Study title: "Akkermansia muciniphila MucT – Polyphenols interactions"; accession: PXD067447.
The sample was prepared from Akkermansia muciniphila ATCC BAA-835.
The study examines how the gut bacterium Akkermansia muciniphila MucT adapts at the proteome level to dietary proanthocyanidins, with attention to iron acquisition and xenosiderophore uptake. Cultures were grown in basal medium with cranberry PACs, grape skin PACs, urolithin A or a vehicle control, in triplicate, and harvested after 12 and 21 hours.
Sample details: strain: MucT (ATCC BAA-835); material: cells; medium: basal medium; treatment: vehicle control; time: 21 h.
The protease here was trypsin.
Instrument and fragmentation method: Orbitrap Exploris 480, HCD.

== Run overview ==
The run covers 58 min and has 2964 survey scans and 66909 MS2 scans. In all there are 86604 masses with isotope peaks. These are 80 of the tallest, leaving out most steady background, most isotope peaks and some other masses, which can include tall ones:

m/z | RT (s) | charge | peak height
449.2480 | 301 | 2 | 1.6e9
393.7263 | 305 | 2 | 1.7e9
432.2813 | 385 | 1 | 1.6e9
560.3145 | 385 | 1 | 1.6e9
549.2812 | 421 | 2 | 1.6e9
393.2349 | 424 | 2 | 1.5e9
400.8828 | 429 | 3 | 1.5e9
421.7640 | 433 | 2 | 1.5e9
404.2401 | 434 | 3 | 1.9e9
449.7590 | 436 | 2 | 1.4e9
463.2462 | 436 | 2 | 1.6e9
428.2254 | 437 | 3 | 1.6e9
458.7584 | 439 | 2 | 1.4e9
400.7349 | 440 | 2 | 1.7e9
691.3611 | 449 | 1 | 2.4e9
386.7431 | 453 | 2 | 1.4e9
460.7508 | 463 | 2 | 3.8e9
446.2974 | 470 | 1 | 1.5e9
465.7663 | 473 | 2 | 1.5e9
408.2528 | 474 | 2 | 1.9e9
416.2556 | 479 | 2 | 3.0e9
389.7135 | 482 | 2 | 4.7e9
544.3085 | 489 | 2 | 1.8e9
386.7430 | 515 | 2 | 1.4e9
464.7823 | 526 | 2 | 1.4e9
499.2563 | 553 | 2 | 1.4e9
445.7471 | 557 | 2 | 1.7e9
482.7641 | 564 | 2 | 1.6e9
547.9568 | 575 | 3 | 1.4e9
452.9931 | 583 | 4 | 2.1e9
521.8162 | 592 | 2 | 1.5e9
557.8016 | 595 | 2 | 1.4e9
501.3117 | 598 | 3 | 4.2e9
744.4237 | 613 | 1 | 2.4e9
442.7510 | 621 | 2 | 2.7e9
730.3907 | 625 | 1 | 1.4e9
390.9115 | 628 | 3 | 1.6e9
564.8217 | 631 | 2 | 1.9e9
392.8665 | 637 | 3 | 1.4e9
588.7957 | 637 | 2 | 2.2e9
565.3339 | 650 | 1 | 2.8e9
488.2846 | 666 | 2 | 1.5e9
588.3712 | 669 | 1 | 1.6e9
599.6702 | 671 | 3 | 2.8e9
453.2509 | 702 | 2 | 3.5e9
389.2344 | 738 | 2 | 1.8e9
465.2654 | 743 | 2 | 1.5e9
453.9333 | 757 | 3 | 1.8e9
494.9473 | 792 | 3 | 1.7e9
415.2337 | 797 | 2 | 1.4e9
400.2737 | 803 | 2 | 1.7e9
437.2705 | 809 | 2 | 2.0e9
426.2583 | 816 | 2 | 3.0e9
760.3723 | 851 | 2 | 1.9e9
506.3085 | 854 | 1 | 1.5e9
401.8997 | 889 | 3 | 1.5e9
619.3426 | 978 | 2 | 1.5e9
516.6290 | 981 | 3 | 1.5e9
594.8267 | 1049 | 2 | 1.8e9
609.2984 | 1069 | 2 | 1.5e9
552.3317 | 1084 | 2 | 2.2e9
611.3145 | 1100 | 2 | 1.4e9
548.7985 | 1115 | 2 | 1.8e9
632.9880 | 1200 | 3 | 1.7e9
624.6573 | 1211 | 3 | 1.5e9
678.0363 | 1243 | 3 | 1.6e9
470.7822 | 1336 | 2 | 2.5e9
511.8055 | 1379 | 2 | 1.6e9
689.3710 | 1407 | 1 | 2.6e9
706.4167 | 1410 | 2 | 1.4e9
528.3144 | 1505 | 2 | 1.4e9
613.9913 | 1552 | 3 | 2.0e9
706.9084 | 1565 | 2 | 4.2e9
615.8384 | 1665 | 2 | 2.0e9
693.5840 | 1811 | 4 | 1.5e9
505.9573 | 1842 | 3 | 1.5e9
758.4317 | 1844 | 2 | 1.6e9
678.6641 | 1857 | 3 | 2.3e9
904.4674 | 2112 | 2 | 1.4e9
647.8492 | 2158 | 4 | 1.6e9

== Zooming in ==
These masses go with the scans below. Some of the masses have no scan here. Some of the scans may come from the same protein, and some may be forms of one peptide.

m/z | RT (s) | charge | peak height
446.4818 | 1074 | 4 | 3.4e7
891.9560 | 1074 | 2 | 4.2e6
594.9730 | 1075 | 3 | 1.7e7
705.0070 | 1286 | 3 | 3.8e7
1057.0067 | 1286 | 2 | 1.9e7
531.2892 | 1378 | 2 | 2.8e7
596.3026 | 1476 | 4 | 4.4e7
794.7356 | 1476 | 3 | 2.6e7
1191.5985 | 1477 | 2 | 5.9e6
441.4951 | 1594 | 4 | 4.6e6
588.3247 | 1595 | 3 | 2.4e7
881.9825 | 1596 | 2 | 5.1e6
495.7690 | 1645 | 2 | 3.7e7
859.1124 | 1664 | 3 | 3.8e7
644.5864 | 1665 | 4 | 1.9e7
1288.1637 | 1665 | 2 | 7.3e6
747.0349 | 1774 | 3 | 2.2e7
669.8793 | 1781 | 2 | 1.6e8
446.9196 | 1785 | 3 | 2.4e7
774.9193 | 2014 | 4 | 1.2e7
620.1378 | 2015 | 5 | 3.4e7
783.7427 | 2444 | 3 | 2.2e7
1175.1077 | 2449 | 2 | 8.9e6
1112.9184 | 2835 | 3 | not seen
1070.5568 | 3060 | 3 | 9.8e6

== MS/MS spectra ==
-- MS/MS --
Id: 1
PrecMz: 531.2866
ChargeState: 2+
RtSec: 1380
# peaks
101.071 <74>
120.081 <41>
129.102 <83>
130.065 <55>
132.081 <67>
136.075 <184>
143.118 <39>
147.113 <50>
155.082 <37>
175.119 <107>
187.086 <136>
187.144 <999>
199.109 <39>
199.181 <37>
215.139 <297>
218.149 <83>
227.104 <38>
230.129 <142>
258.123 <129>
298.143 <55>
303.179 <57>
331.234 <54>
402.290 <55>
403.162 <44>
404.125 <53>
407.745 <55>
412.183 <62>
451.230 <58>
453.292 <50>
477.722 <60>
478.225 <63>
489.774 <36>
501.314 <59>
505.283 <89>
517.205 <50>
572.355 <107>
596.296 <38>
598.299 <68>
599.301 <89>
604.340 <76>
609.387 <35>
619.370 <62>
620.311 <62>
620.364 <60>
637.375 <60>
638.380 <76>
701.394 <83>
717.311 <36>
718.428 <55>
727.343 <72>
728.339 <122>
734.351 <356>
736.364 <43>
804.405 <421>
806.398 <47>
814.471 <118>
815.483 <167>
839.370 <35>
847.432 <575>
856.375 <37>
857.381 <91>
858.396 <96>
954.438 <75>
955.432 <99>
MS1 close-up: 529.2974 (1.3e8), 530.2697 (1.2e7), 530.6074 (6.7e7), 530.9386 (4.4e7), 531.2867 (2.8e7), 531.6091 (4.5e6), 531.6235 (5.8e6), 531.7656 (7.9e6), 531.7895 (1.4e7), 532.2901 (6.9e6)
Labelled peaks:
y1-H2O 129.102
y1 147.113
a2 187.144
b2 215.139
y2 218.149
y3 331.234
internal DC[Propionamide]L 403.162
internal NDC[Propionamide] 404.125
y4 505.283
internal LNDC[Propionamide] 517.205
y5 620.311
y6-NH3 717.311
y6 734.351
y7 847.432
Peptide matches:
1. TLLNDC[Propionamide]LAK: high

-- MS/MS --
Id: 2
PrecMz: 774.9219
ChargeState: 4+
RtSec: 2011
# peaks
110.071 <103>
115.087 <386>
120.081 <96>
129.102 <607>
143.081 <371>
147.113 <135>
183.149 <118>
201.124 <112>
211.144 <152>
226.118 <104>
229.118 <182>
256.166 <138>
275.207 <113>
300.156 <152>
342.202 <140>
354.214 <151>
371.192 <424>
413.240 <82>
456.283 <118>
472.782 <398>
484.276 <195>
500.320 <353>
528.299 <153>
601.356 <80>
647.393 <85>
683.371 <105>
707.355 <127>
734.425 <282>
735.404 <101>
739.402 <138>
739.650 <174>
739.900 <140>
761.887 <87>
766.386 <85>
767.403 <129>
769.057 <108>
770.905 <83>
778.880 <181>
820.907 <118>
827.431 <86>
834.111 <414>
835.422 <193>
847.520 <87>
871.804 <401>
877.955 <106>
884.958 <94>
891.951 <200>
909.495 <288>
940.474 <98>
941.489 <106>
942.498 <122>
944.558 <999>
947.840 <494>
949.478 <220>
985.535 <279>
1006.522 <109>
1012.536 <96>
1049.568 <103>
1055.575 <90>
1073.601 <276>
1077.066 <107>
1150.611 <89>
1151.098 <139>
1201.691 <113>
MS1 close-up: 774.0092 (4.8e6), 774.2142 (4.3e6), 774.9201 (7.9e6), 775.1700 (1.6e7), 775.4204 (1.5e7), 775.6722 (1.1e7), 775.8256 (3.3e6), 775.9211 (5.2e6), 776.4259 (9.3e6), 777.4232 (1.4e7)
Labelled peaks:
immonium H 110.071
a2 115.087
immonium F 120.081
y1-H2O 129.102
b2 143.081
y1 147.113
internal PL-CO 183.149
internal LS 201.124
internal PL 211.144
internal PQ 226.118
internal LD 229.118
b3 256.166
y2 275.207
internal ALD 300.156
internal LDL 342.202
internal PQK 354.214
b4 371.192
internal ALDL 413.240
a5 456.283
y8²⁺ 472.782
b5 484.276
y4 500.320
y9-H2O²⁺ 528.299
y10²⁺ 601.356
y5 647.393
y17³⁺ 683.371
y6 734.425
y25⁴⁺ 739.402
y25⁴⁺ isotope 739.650
y25⁴⁺ 2nd isotope 739.900
b14²⁺ 761.887
y19³⁺ 767.403
y21³⁺ 834.111
y7 847.520
y22³⁺ 871.804
b16²⁺ 891.951
y23³⁺ 909.495
b25³⁺ 941.489
y8 944.558
y24³⁺ 947.840
y25³⁺ 985.535
b18²⁺ 1012.536
b10 1049.568
y9-H2O 1055.575
y9 1073.601
b19²⁺ 1077.066
y19²⁺ 1150.611
y10 1201.691
Peptide matches:
1. AALDLLSLHDERGMPYLKEPLSFPQKK: very high

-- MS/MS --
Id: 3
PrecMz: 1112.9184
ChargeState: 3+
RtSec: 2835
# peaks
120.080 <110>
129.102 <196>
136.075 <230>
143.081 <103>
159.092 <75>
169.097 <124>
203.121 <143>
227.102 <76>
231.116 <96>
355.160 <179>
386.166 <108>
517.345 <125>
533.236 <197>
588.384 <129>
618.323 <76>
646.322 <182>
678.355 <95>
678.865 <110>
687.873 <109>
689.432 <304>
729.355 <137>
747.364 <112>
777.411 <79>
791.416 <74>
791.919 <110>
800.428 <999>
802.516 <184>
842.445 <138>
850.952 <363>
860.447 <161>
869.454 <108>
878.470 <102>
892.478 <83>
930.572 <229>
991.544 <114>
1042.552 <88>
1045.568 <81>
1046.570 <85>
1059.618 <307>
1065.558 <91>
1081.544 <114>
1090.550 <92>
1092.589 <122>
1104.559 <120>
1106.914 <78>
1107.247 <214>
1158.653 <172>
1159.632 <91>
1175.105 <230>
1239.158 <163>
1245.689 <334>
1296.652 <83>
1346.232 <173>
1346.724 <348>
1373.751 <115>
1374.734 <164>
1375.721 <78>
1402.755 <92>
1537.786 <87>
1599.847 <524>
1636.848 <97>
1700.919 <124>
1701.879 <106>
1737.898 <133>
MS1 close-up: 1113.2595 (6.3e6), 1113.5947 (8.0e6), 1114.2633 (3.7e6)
Labelled peaks:
immonium F 120.080
y1-H2O 129.102
immonium Y 136.075
b2 143.081
immonium W 159.092
internal PE 227.102
internal PEQ 355.160
b5 386.166
y4 517.345
b6 533.236
y5 588.384
a7 618.323
b7 646.322
b14-H2O²⁺ 678.865
b14²⁺ 687.873
y6 689.432
b8-H2O 729.355
b8 747.364
y13-H2O²⁺ 791.416
y13-NH3²⁺ 791.919
y13²⁺ 800.428
y7 802.516
b9-H2O 842.445
y14²⁺ 850.952
b9 860.447
b17²⁺ 869.454
y8 930.572
b11 1045.568
b11 isotope 1046.570
y9 1059.618
y28³⁺ 1065.558
y18-NH3²⁺ 1081.544
p-H2O³⁺ 1106.914
p-NH3³⁺ 1107.247
b12 1158.653
y20²⁺ 1175.105
y21²⁺ 1239.158
b13 1245.689
y23²⁺ 1346.232
a14 1346.724
y11 1373.751
b14 1374.734
y24²⁺ 1402.755
b15 1537.786
y13 1599.847
b16 1636.848
y14 1700.919
b17 1737.898
Peptide matches:
1. AAAGDFITLKGISEYVTPEQWEQLTATLRK: very high

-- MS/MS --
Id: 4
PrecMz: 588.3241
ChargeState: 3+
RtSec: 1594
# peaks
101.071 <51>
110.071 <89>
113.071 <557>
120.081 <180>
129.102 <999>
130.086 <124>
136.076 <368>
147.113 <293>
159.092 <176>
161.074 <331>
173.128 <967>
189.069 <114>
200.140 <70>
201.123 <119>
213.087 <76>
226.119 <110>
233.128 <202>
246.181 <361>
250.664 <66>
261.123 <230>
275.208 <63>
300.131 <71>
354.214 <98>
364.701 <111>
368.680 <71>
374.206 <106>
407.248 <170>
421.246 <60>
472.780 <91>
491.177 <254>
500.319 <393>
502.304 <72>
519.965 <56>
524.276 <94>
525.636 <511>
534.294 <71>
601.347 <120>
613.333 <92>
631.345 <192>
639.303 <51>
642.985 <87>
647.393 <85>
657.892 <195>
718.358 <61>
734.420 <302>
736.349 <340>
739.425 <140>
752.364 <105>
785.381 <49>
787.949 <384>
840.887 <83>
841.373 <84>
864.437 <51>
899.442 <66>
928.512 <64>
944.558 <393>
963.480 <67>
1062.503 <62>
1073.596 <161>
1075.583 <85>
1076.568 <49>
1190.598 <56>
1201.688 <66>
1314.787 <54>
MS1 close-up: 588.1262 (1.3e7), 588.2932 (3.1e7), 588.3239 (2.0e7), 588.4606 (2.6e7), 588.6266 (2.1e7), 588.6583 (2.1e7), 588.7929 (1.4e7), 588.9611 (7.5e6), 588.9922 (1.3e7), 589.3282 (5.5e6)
Compared with scan 2, the neutral mass is about 1333.71 Da lighter. Recurring here: that scan's y4, y5, y6, y8, y8²⁺, y9, y10 and y10²⁺.
Labelled peaks:
immonium Q 101.071
immonium F 120.081
y1-H2O 129.102
y1-NH3 130.086
immonium Y 136.076
y1 147.113
a2 161.074
b2 189.069
y4²⁺ 250.664
y2 275.208
internal PQK 354.214
internal PYL 374.206
y8²⁺ 472.780
y4 500.319
internal PYLK 502.304
y13³⁺ 525.636
internal YLKE 534.294
y10²⁺ 601.347
internal PYLKE 631.345
y5 647.393
y11²⁺ 657.892
y6 734.420
y12²⁺ 739.425
y13²⁺ 787.949
b8-NH3 899.442
y8 944.558
y9 1073.596
y10 1201.688
y11 1314.787
Peptide matches:
1. GMPYLKEPLSFPQKK: very high

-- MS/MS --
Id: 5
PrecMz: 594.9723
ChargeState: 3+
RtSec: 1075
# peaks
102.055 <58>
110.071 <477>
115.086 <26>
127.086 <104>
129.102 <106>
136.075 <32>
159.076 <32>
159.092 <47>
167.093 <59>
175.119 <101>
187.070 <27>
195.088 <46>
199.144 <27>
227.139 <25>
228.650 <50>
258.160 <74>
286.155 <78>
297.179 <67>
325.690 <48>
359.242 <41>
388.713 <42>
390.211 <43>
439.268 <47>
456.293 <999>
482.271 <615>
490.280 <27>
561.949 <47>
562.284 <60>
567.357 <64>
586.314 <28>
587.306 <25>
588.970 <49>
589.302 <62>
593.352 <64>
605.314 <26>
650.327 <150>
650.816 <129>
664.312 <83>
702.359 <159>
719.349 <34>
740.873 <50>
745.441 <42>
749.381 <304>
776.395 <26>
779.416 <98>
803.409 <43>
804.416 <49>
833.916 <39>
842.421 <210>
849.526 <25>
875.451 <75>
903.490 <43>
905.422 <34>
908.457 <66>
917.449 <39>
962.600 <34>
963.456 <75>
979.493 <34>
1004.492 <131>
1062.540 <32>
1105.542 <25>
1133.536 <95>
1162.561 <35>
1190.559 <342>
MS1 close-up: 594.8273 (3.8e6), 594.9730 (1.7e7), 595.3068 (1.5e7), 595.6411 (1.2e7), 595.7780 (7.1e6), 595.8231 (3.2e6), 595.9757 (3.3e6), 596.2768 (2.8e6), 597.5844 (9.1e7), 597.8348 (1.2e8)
Labelled peaks:
immonium E 102.055
immonium H 110.071
immonium Y 136.075
immonium W 159.092
internal GH-CO 167.093
y1 175.119
internal GH 195.088
y4²⁺ 228.650
a2 258.160
b2 286.155
y5²⁺ 297.179
y6²⁺ 325.690
y3 359.242
y7²⁺ 390.211
y4-NH3 439.268
y4 456.293
y14³⁺ 561.949
y14³⁺ isotope 562.284
b4-H2O 587.306
p-H2O³⁺ 588.970
p-NH3³⁺ 589.302
y5 593.352
b4 605.314
b11²⁺ 664.312
y13-NH3²⁺ 740.873
y13²⁺ 749.381
y7 779.416
b6 804.416
y14²⁺ 842.421
b7 875.451
y8 908.457
y9 979.493
b8 1004.492
a9 1105.542
b9 1133.536
a10 1162.561
b10 1190.559
Peptide matches:
1. VWYRQAAEEGHPLAR: very high
Another precursor seems to contribute: DASNTPDMAIR [z=2] - b2 187.070, y4 490.280, y6 702.359, y7 803.409, y8 917.449

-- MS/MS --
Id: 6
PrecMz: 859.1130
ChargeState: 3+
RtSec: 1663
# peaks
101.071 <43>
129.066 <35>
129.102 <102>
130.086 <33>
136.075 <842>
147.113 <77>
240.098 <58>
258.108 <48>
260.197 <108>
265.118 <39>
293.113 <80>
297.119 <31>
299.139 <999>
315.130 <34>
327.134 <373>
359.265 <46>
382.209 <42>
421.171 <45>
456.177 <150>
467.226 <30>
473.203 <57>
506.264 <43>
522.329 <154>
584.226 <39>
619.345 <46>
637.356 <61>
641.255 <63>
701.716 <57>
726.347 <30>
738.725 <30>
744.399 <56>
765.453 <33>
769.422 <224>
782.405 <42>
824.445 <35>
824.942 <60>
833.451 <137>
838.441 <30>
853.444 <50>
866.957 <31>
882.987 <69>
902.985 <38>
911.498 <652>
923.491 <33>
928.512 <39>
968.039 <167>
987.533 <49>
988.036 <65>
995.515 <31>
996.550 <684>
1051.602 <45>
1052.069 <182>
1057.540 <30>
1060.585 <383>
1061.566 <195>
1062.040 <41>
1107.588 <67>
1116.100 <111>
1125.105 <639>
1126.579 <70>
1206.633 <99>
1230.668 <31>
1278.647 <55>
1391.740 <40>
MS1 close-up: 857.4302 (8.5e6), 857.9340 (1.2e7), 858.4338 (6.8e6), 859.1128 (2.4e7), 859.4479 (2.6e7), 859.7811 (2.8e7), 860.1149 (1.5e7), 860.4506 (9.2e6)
Labelled peaks:
immonium Q 101.071
y1-H2O 129.102
y1-NH3 130.086
immonium Y 136.075
y1 147.113
internal EQ-H2O 240.098
internal EQ 258.108
y2 260.197
internal YE-CO 265.118
internal YE 293.113
internal EQG-H2O 297.119
a2 299.139
internal EQG 315.130
b2 327.134
y3 359.265
internal GVQP 382.209
internal YEQ 421.171
b3 456.177
internal KDYV 506.264
y4 522.329
y5-H2O 619.345
y5 637.356
b5 641.255
y6 765.453
y12²⁺ 769.422
y13-H2O²⁺ 824.445
y13-NH3²⁺ 824.942
y13²⁺ 833.451
p-NH3³⁺ 853.444
y14²⁺ 882.987
y15-NH3²⁺ 902.985
y15²⁺ 911.498
y7 928.512
y16²⁺ 968.039
y17-NH3²⁺ 988.036
y17²⁺ 996.550
y18-NH3²⁺ 1052.069
y18²⁺ 1060.585
y19-H2O²⁺ 1116.100
y19²⁺ 1125.105
y20²⁺ 1206.633
Peptide matches:
1. YYEQGIGVQPNRELYKDYVLK: very high

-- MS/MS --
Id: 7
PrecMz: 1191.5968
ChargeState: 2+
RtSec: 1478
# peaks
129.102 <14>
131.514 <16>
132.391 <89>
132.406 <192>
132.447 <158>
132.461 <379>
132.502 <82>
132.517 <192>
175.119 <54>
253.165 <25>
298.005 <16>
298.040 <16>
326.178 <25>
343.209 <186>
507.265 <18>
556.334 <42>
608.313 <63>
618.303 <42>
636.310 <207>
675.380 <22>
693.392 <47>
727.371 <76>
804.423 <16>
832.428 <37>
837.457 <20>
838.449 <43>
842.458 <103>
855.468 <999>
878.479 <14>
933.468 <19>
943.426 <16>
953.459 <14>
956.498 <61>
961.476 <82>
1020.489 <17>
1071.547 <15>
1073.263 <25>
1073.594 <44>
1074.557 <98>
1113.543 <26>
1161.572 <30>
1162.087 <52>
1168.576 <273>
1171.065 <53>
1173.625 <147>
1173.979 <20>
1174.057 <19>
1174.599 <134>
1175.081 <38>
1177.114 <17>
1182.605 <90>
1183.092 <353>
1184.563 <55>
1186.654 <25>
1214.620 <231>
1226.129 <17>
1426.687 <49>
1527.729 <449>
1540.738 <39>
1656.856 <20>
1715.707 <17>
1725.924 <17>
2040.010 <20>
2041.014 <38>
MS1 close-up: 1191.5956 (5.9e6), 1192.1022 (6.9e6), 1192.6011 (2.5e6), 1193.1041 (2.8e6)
Labelled peaks:
y1 175.119
b2-NH3 253.165
y3 343.209
y7 727.371
y8-H2O 837.457
y8-NH3 838.449
b7 842.458
y8 855.468
y9-NH3 953.459
b8 956.498
b18²⁺ 1020.489
b10 1168.576
p-NH3²⁺ 1183.092
y11 1214.620
y13 1426.687
b13 1527.729
y14 1540.738
Peptide matches:
1. LRLAQMENPDLMDKPSAEPAR: high

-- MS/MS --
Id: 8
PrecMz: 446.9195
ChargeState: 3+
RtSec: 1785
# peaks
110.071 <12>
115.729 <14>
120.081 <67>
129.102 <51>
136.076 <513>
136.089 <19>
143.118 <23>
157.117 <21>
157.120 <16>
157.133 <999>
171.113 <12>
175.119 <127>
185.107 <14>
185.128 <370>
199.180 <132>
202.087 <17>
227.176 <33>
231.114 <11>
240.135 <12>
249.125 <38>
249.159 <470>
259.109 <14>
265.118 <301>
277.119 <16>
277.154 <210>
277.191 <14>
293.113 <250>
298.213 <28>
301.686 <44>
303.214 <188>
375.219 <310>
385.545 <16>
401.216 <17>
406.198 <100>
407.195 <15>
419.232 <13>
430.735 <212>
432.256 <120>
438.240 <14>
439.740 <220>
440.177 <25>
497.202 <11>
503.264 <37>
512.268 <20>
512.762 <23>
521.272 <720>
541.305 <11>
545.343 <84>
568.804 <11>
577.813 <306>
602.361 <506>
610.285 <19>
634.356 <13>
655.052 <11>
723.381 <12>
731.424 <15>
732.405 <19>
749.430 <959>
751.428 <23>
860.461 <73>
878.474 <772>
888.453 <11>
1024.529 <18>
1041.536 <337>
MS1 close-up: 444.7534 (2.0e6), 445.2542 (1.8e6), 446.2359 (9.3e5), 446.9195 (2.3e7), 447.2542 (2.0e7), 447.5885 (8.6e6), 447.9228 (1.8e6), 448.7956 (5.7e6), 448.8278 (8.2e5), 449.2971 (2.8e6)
Labelled peaks:
immonium F 120.081
immonium Y 136.076
internal GL-CO 143.118
a2 157.133
internal GL 171.113
y1 175.119
b2 185.128
internal LI-CO 199.180
internal LI 227.176
internal EF-CO 249.125
internal IY-CO 249.159
internal EF-H2O 259.109
internal YE-CO 265.118
internal EF 277.119
internal IY 277.154
internal YE 293.113
b3 298.213
y5²⁺ 301.686
y2 303.214
y6²⁺ 375.219
y9³⁺ 385.545
internal IYE 406.198
y7-H2O²⁺ 430.735
y3 432.256
y7²⁺ 439.740
internal YEFG 497.202
y8-H2O²⁺ 512.268
y8-NH3²⁺ 512.762
y8²⁺ 521.272
y4 545.343
y9-H2O²⁺ 568.804
y9²⁺ 577.813
y5 602.361
y10²⁺ 634.356
y6-H2O 731.424
y6-NH3 732.405
y6 749.430
y7-H2O 860.461
y7 878.474
y8 1041.536
Peptide matches:
1. ALIYEFGLEKR: very high

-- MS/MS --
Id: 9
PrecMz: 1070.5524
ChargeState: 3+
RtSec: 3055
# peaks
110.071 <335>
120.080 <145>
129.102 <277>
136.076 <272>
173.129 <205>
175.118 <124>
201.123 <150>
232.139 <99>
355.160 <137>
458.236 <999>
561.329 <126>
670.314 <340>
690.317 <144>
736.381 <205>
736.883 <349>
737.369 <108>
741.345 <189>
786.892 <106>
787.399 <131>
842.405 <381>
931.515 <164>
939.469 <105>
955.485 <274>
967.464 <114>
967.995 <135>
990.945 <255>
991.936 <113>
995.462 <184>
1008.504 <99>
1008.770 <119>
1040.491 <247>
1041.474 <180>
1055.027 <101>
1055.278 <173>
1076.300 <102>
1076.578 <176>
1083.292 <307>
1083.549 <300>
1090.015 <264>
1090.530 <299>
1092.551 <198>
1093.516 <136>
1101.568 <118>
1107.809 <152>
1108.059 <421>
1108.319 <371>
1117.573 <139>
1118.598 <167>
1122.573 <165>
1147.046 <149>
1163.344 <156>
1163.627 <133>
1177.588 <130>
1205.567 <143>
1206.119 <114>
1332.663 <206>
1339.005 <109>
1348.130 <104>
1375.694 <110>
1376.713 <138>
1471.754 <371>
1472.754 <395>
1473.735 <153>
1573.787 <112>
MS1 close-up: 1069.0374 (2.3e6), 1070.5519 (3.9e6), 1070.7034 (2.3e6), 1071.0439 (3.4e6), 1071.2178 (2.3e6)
Labelled peaks:
immonium F 120.080
immonium Y 136.076
y1 175.118
internal PEQ 355.160
y8-NH3²⁺ 458.236
y5 561.329
y12²⁺ 736.883
y13²⁺ 787.399
y9-NH3 1101.568
y9 1118.598
y11 1375.694
y12 1472.754
y13 1573.787
Peptide matches:
1. AAAGDFITLKGISEYVTPEQWEQ[Deamidated]LTATLR: very low
2. AAAGDFITLKGISEYVTPEQ[Deamidated]WEQLTATLR: very low

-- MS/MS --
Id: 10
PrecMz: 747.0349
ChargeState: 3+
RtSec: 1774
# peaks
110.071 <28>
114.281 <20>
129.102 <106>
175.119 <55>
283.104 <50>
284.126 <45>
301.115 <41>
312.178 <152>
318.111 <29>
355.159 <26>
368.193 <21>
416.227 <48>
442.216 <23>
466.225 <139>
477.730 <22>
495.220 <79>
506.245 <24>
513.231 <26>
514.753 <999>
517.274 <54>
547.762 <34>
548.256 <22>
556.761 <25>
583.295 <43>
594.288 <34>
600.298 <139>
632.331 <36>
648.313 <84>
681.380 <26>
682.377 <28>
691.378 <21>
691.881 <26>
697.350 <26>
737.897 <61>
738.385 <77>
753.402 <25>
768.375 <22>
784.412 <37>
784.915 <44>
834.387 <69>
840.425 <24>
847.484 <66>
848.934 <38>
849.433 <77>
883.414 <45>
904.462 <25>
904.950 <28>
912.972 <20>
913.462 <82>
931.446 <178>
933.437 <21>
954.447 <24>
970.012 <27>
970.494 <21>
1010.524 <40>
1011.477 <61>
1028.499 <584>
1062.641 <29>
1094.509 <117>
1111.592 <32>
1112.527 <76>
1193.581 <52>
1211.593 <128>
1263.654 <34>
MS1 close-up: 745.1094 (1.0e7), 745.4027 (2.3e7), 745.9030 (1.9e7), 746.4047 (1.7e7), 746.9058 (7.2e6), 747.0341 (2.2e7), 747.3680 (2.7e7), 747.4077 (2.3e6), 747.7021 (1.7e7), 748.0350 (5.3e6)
Labelled peaks:
y1 175.119
internal PAD 284.126
b4-NH3 355.159
y4 416.227
b9²⁺ 442.216
y8²⁺ 466.225
b10²⁺ 477.730
b11²⁺ 506.245
internal PADAGT 513.231
y9²⁺ 514.753
y5 517.274
b12-H2O²⁺ 547.762
b12-NH3²⁺ 548.256
b12²⁺ 556.761
b6 600.298
y6 648.313
b7 697.350
y7 834.387
b9 883.414
y8 931.446
b10 954.447
b11 1011.477
y9 1028.499
b12-H2O 1094.509
b12 1112.527
b13-H2O 1193.581
b13 1211.593
Peptide matches:
1. GKGEDIPADAGTVPPWMTPSGR: very high

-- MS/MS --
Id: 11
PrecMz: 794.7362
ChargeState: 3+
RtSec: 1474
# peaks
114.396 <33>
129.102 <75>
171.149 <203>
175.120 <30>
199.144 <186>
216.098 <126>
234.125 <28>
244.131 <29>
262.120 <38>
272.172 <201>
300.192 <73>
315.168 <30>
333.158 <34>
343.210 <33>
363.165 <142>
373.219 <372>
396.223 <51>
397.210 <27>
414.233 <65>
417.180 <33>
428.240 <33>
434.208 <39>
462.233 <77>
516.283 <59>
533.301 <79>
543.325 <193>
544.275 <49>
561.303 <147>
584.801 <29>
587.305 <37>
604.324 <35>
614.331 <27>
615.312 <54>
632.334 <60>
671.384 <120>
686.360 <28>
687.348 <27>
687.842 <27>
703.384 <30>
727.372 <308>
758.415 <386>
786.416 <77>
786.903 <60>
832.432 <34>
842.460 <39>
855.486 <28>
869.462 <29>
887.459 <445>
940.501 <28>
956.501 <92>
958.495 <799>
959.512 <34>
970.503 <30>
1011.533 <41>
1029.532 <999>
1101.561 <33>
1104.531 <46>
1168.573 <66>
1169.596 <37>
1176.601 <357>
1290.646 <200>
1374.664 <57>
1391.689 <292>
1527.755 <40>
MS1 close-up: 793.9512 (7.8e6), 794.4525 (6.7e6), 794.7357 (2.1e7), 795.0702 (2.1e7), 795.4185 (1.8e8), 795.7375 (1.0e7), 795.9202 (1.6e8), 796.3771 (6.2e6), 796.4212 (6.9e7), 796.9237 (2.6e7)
The same neutral mass as scan 7, in a different charge state and at about the same time. The peaks in common include that scan's b7, b8, b10, b13, y1, y3 and y7.
Labelled peaks:
y1 175.120
y3 343.210
y8²⁺ 428.240
b10²⁺ 584.801
b11-H2O²⁺ 632.334
y7 727.372
b7 842.460
b8 956.501
y9 970.503
b20²⁺ 1104.531
b10 1168.573
b13 1527.755
Peptide matches:
1. LRLAQMENPDLMDKPSAEPAR: high
Another precursor seems to contribute: VVTNFAAESQGITPR [z=2] - b2 199.144, y2 272.172, b3 300.192, y3 373.219, b4 414.233, y5 543.325, b5 561.303, y6 671.384, b7 703.384, y7 758.415, y8 887.459, y9 958.495, y10 1029.532, y11 1176.601, y12 1290.646, y13 1391.689

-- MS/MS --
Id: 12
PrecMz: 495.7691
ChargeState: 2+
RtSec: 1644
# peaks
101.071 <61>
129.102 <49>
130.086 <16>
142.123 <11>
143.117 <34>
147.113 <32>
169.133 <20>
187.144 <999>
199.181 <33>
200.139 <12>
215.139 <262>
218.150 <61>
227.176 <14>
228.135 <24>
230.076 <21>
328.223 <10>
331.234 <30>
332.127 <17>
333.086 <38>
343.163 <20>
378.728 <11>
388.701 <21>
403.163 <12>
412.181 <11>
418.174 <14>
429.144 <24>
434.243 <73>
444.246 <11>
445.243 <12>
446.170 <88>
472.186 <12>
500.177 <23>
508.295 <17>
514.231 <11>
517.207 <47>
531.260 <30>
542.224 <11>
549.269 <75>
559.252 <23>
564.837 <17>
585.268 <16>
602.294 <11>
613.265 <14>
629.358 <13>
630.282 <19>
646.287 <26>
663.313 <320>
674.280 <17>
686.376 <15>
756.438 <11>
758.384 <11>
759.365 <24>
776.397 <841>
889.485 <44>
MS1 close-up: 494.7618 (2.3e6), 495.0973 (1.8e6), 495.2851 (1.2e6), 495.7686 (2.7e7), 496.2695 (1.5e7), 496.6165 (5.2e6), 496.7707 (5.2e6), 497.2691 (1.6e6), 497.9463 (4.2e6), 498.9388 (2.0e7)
Against scan 1, the neutral mass is about 71.04 Da lighter. Shared peaks include scan 1's b2, y1, y2 and y3. Moved by the same mass: that scan's y4 to 434.243, y5 to 549.269, y6 to 663.313, y7 to 776.397.
Labelled peaks:
y1-H2O 129.102
y1-NH3 130.086
y1 147.113
a2 187.144
internal LL-CO 199.181
y2-H2O 200.139
b2 215.139
y2 218.150
internal LL 227.176
internal LN 228.135
internal ND 230.076
b3 328.223
y3 331.234
internal DCL 332.127
internal NDC 333.086
internal LND 343.163
y7²⁺ 388.701
internal DCLA 403.163
y4 434.243
y8²⁺ 445.243
internal LNDC 446.170
y5-H2O 531.260
y5 549.269
y6-NH3 646.287
y6 663.313
y7-H2O 758.384
y7-NH3 759.365
y7 776.397
y8 889.485
Peptide matches:
1. TLLNDCLAK: very high

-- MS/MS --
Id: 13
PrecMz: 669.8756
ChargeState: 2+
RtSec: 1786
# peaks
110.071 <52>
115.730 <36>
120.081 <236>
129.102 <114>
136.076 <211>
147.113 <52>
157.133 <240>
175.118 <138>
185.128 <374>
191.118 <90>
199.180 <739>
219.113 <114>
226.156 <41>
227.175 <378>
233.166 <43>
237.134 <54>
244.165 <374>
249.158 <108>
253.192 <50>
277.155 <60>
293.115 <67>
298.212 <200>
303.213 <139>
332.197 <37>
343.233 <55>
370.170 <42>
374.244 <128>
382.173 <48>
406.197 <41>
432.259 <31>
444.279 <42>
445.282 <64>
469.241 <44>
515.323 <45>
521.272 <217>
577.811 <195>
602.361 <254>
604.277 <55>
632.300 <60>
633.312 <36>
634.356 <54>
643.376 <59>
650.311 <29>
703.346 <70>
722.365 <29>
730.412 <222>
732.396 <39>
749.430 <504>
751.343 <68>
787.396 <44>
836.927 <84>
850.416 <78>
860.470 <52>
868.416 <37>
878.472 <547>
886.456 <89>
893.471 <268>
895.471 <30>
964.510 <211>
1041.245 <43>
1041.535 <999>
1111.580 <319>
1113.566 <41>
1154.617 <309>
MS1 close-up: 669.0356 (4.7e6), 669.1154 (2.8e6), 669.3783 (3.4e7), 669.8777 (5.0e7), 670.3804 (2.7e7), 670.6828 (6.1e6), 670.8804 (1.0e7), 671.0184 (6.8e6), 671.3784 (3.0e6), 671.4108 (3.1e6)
Same neutral mass as scan 8, at another charge and at about the same time. Shared peaks include scan 8's y3, y5, y6, y7, y8, y8²⁺, y9²⁺ and y10²⁺.
Labelled peaks:
immonium F 120.081
immonium Y 136.076
a2 157.133
y1 175.118
b2 185.128
internal LI-CO 199.180
internal LI 227.175
internal IY-CO 249.158
internal IY 277.155
internal YE 293.115
b3 298.212
y2 303.213
internal IYE 406.197
y3 432.259
y8²⁺ 521.272
y9²⁺ 577.811
y5 602.361
y10²⁺ 634.356
y6-NH3 732.396
y6 749.430
y7-H2O 860.470
y7 878.472
y8 1041.535
y9 1154.617
Peptide matches:
1. ALIYEFGLEKR: very high

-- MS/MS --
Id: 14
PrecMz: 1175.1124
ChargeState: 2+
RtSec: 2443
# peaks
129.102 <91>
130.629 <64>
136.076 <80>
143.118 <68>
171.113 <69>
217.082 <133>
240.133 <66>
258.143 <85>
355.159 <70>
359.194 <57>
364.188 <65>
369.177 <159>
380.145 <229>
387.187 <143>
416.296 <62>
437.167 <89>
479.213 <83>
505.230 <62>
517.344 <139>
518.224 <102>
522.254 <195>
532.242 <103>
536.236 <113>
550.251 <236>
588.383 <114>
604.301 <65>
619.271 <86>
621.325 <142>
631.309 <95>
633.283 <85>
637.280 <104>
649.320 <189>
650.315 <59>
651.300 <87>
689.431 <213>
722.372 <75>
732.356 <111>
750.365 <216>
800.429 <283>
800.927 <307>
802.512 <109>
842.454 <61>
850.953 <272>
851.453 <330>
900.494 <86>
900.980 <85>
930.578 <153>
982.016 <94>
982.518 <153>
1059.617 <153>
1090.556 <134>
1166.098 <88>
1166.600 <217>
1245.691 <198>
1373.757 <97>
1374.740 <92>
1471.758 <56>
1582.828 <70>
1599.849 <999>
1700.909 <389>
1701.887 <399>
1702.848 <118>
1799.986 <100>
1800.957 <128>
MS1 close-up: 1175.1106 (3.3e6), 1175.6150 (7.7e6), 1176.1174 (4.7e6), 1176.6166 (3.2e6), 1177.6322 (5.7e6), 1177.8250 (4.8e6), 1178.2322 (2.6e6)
Compared with scan 3, this peptide measures about 987.52 Da lighter. The peaks in common include scan 3's y7, y8, y9, y11, y13, y13²⁺, y14 and y14²⁺. Shifted by that mass: scan 3's b15 to 550.251 (b5 here), b16 to 649.320 (b6 here), b17 to 750.365 (b7 here).
Labelled peaks:
y1-H2O 129.102
immonium Y 136.076
a2 143.118
b2 171.113
internal SE 217.082
b3-H2O 240.133
b3 258.143
internal PEQ 355.159
a4 359.194
internal YVT 364.188
b4-H2O 369.177
internal SEY 380.145
b4 387.187
y3 416.296
internal SEYV 479.213
y4 517.344
a5 522.254
b5-H2O 532.242
b5 550.251
y5 588.383
a6 621.325
b6-H2O 631.309
b6 649.320
y6 689.431
a7 722.372
b7-H2O 732.356
b7 750.365
y13²⁺ 800.429
y13²⁺ isotope 800.927
y7 802.512
y14²⁺ 850.953
y14²⁺ isotope 851.453
y15²⁺ 900.494
y8 930.578
y16²⁺ 982.016
y16²⁺ isotope 982.518
y9 1059.617
p-H2O²⁺ 1166.098
p-NH3²⁺ 1166.600
y10 1245.691
y11 1373.757
y13-NH3 1582.828
y13 1599.849
y14 1700.909
y15 1799.986
Peptide matches:
1. GISEYVTPEQWEQLTATLRK: very high

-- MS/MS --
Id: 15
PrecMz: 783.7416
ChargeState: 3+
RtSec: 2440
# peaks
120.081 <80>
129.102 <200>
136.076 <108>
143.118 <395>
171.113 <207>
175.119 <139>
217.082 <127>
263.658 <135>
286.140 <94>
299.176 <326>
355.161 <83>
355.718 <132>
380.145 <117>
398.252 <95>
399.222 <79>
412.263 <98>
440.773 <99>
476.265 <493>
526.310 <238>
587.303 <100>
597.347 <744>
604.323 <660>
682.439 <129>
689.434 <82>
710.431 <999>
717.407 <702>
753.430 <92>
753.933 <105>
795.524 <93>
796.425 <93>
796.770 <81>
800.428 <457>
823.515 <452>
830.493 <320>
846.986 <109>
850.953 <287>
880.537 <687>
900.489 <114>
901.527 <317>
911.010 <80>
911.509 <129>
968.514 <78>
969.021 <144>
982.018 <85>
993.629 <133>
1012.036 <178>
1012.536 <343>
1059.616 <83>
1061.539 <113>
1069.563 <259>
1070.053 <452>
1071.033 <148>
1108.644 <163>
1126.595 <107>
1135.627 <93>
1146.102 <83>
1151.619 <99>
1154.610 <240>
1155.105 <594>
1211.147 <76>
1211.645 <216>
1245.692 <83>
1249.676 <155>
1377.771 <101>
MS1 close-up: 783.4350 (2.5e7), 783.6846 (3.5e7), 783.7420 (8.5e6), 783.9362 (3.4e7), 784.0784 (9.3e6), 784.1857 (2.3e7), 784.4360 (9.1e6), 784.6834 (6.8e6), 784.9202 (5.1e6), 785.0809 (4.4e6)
The same neutral mass as scan 14, in a different charge state and at about the same time. Recurring here: that scan's b2, y6, y9, y10, y13²⁺, y14²⁺, y15²⁺ and y16²⁺.
Labelled peaks:
y1-H2O 129.102
immonium Y 136.076
a2 143.118
b2 171.113
y6 689.434
y13²⁺ 800.428
y14²⁺ 850.953
y15²⁺ 900.489
y16²⁺ 982.018
y9 1059.616
y10 1245.692
Peptide matches:
1. GISEYVTPEQWEQLTATLRK: high
Another precursor seems to contribute: RIQQALLGLDSDESVKKNSFAILQGLMR [z=4] - y1 175.119, b3 398.252, y4 476.265, b4 526.310, b5 597.347, y5 604.323, b6 710.431, y6 717.407, b7 823.515, y7 830.493, b8 880.537, y8 901.527, b10 1108.644, y10 1135.627, y11 1249.676, y12 1377.771

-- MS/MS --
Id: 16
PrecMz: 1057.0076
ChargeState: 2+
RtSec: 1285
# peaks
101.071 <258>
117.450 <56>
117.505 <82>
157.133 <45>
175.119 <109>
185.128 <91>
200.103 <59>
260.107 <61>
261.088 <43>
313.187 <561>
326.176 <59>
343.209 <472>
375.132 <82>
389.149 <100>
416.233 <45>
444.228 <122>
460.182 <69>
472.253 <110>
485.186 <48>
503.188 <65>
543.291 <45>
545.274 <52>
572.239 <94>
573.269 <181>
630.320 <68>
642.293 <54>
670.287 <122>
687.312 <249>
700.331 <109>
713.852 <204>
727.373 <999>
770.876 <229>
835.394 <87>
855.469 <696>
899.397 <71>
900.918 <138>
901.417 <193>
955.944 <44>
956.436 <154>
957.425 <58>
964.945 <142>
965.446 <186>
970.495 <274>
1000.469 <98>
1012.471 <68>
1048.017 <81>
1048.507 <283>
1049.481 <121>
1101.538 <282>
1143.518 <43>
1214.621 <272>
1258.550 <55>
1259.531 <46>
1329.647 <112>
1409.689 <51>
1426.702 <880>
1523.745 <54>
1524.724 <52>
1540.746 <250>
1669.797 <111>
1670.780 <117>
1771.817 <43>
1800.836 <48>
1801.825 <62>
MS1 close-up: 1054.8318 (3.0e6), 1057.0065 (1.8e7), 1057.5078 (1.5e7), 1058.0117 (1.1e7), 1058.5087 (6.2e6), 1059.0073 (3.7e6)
Compared with scan 7, this peptide measures about 269.18 Da lighter. The peaks in common include scan 7's y1, y3, y7, y8, y11, y13 and y14. Shifted by that mass: scan 7's b7 to 573.269 (b5 here), b8 to 687.312 (b6 here), b10 to 899.397 (b8 here), b13 to 1258.550 (b11 here).
Labelled peaks:
immonium Q 101.071
a2 157.133
y1 175.119
b2 185.128
internal AQ 200.103
internal QM 260.107
internal ME 261.088
b3 313.187
y3 343.209
internal MEN 375.132
internal QME 389.149
a4 416.233
b4 444.228
y4 472.253
internal QMEN 503.188
y5 543.291
a5 545.274
internal PDLMD 572.239
b5 573.269
y6 630.320
b6-NH3 670.287
b6 687.312
internal PDLMDK 700.331
y13²⁺ 713.852
y7 727.373
y14²⁺ 770.876
y15²⁺ 835.394
y8 855.469
b8 899.397
y16²⁺ 900.918
y16²⁺ isotope 901.417
y17-H2O²⁺ 955.944
y17-NH3²⁺ 956.436
y17²⁺ 964.945
y17²⁺ isotope 965.446
y9 970.495
y18²⁺ 1000.469
b9 1012.471
y10 1101.538
b10 1143.518
y11 1214.621
b11 1258.550
y12 1329.647
y13 1426.702
y14 1540.746
y15 1669.797
y16 1800.836
y16 isotope 1801.825
Peptide matches:
1. LAQMENPDLMDKPSAEPAR: very high

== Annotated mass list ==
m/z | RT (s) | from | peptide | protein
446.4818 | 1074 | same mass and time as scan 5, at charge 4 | VWYRQAAEEGHPLAR | Sel1 domain protein repeat-containing protein (B2UPU2)
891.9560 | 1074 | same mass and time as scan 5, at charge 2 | VWYRQAAEEGHPLAR | Sel1 domain protein repeat-containing protein (B2UPU2)
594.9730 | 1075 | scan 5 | VWYRQAAEEGHPLAR | Sel1 domain protein repeat-containing protein (B2UPU2)
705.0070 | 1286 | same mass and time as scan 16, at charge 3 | LAQMENPDLMDKPSAEPAR | Sel1 domain protein repeat-containing protein (B2UPU2)
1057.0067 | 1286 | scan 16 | LAQMENPDLMDKPSAEPAR | Sel1 domain protein repeat-containing protein (B2UPU2)
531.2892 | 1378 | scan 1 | TLLNDC[Propionamide]LAK | Sel1 domain protein repeat-containing protein (B2UPU2)
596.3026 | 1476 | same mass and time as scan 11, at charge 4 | LRLAQMENPDLMDKPSAEPAR | Sel1 domain protein repeat-containing protein (B2UPU2)
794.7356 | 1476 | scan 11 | LRLAQMENPDLMDKPSAEPAR | Sel1 domain protein repeat-containing protein (B2UPU2)
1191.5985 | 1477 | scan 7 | LRLAQMENPDLMDKPSAEPAR | Sel1 domain protein repeat-containing protein (B2UPU2)
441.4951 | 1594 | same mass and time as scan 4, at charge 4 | GMPYLKEPLSFPQKK | Sel1 domain protein repeat-containing protein (B2UPU2)
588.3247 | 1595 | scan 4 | GMPYLKEPLSFPQKK | Sel1 domain protein repeat-containing protein (B2UPU2)
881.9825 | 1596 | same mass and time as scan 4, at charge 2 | GMPYLKEPLSFPQKK | Sel1 domain protein repeat-containing protein (B2UPU2)
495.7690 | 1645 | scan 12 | TLLNDCLAK | Sel1 domain protein repeat-containing protein (B2UPU2)
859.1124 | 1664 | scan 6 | YYEQGIGVQPNRELYKDYVLK | Sel1 domain protein repeat-containing protein (B2UPU2)
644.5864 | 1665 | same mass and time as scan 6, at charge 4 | YYEQGIGVQPNRELYKDYVLK | Sel1 domain protein repeat-containing protein (B2UPU2)
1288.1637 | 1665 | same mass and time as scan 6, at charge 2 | YYEQGIGVQPNRELYKDYVLK | Sel1 domain protein repeat-containing protein (B2UPU2)
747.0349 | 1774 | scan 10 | GKGEDIPADAGTVPPWMTPSGR | Sel1 domain protein repeat-containing protein (B2UPU2)
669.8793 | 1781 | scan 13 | ALIYEFGLEKR | Sel1 domain protein repeat-containing protein (B2UPU2)
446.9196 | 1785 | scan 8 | ALIYEFGLEKR | Sel1 domain protein repeat-containing protein (B2UPU2)
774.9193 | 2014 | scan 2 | AALDLLSLHDERGMPYLKEPLSFPQKK | Sel1 domain protein repeat-containing protein (B2UPU2)
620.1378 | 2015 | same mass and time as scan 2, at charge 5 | AALDLLSLHDERGMPYLKEPLSFPQKK | Sel1 domain protein repeat-containing protein (B2UPU2)
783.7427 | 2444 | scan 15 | GISEYVTPEQWEQLTATLRK | Sel1 domain protein repeat-containing protein (B2UPU2)
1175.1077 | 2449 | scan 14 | GISEYVTPEQWEQLTATLRK | Sel1 domain protein repeat-containing protein (B2UPU2)
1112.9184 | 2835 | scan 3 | AAAGDFITLKGISEYVTPEQWEQLTATLRK | Sel1 domain protein repeat-containing protein (B2UPU2)
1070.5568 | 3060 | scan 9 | AAAGDFITLKGISEYVTPEQWEQ[Deamidated]LTATLR (only a guess) | Sel1 domain protein repeat-containing protein (B2UPU2), if the peptide is right

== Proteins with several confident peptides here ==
- Scans 1, 2, 3, 4, 5, 6, 7, 8, 10, 11, 12, 13, 14, 15 and 16: 11 peptides of Sel1 domain protein repeat-containing protein (Amuc_2163, B2UPU2). These scans cover residues 344-370, 426-500, 553-563, 664-685 and 764-784 of its 920 residues. Scan 9 may belong here too.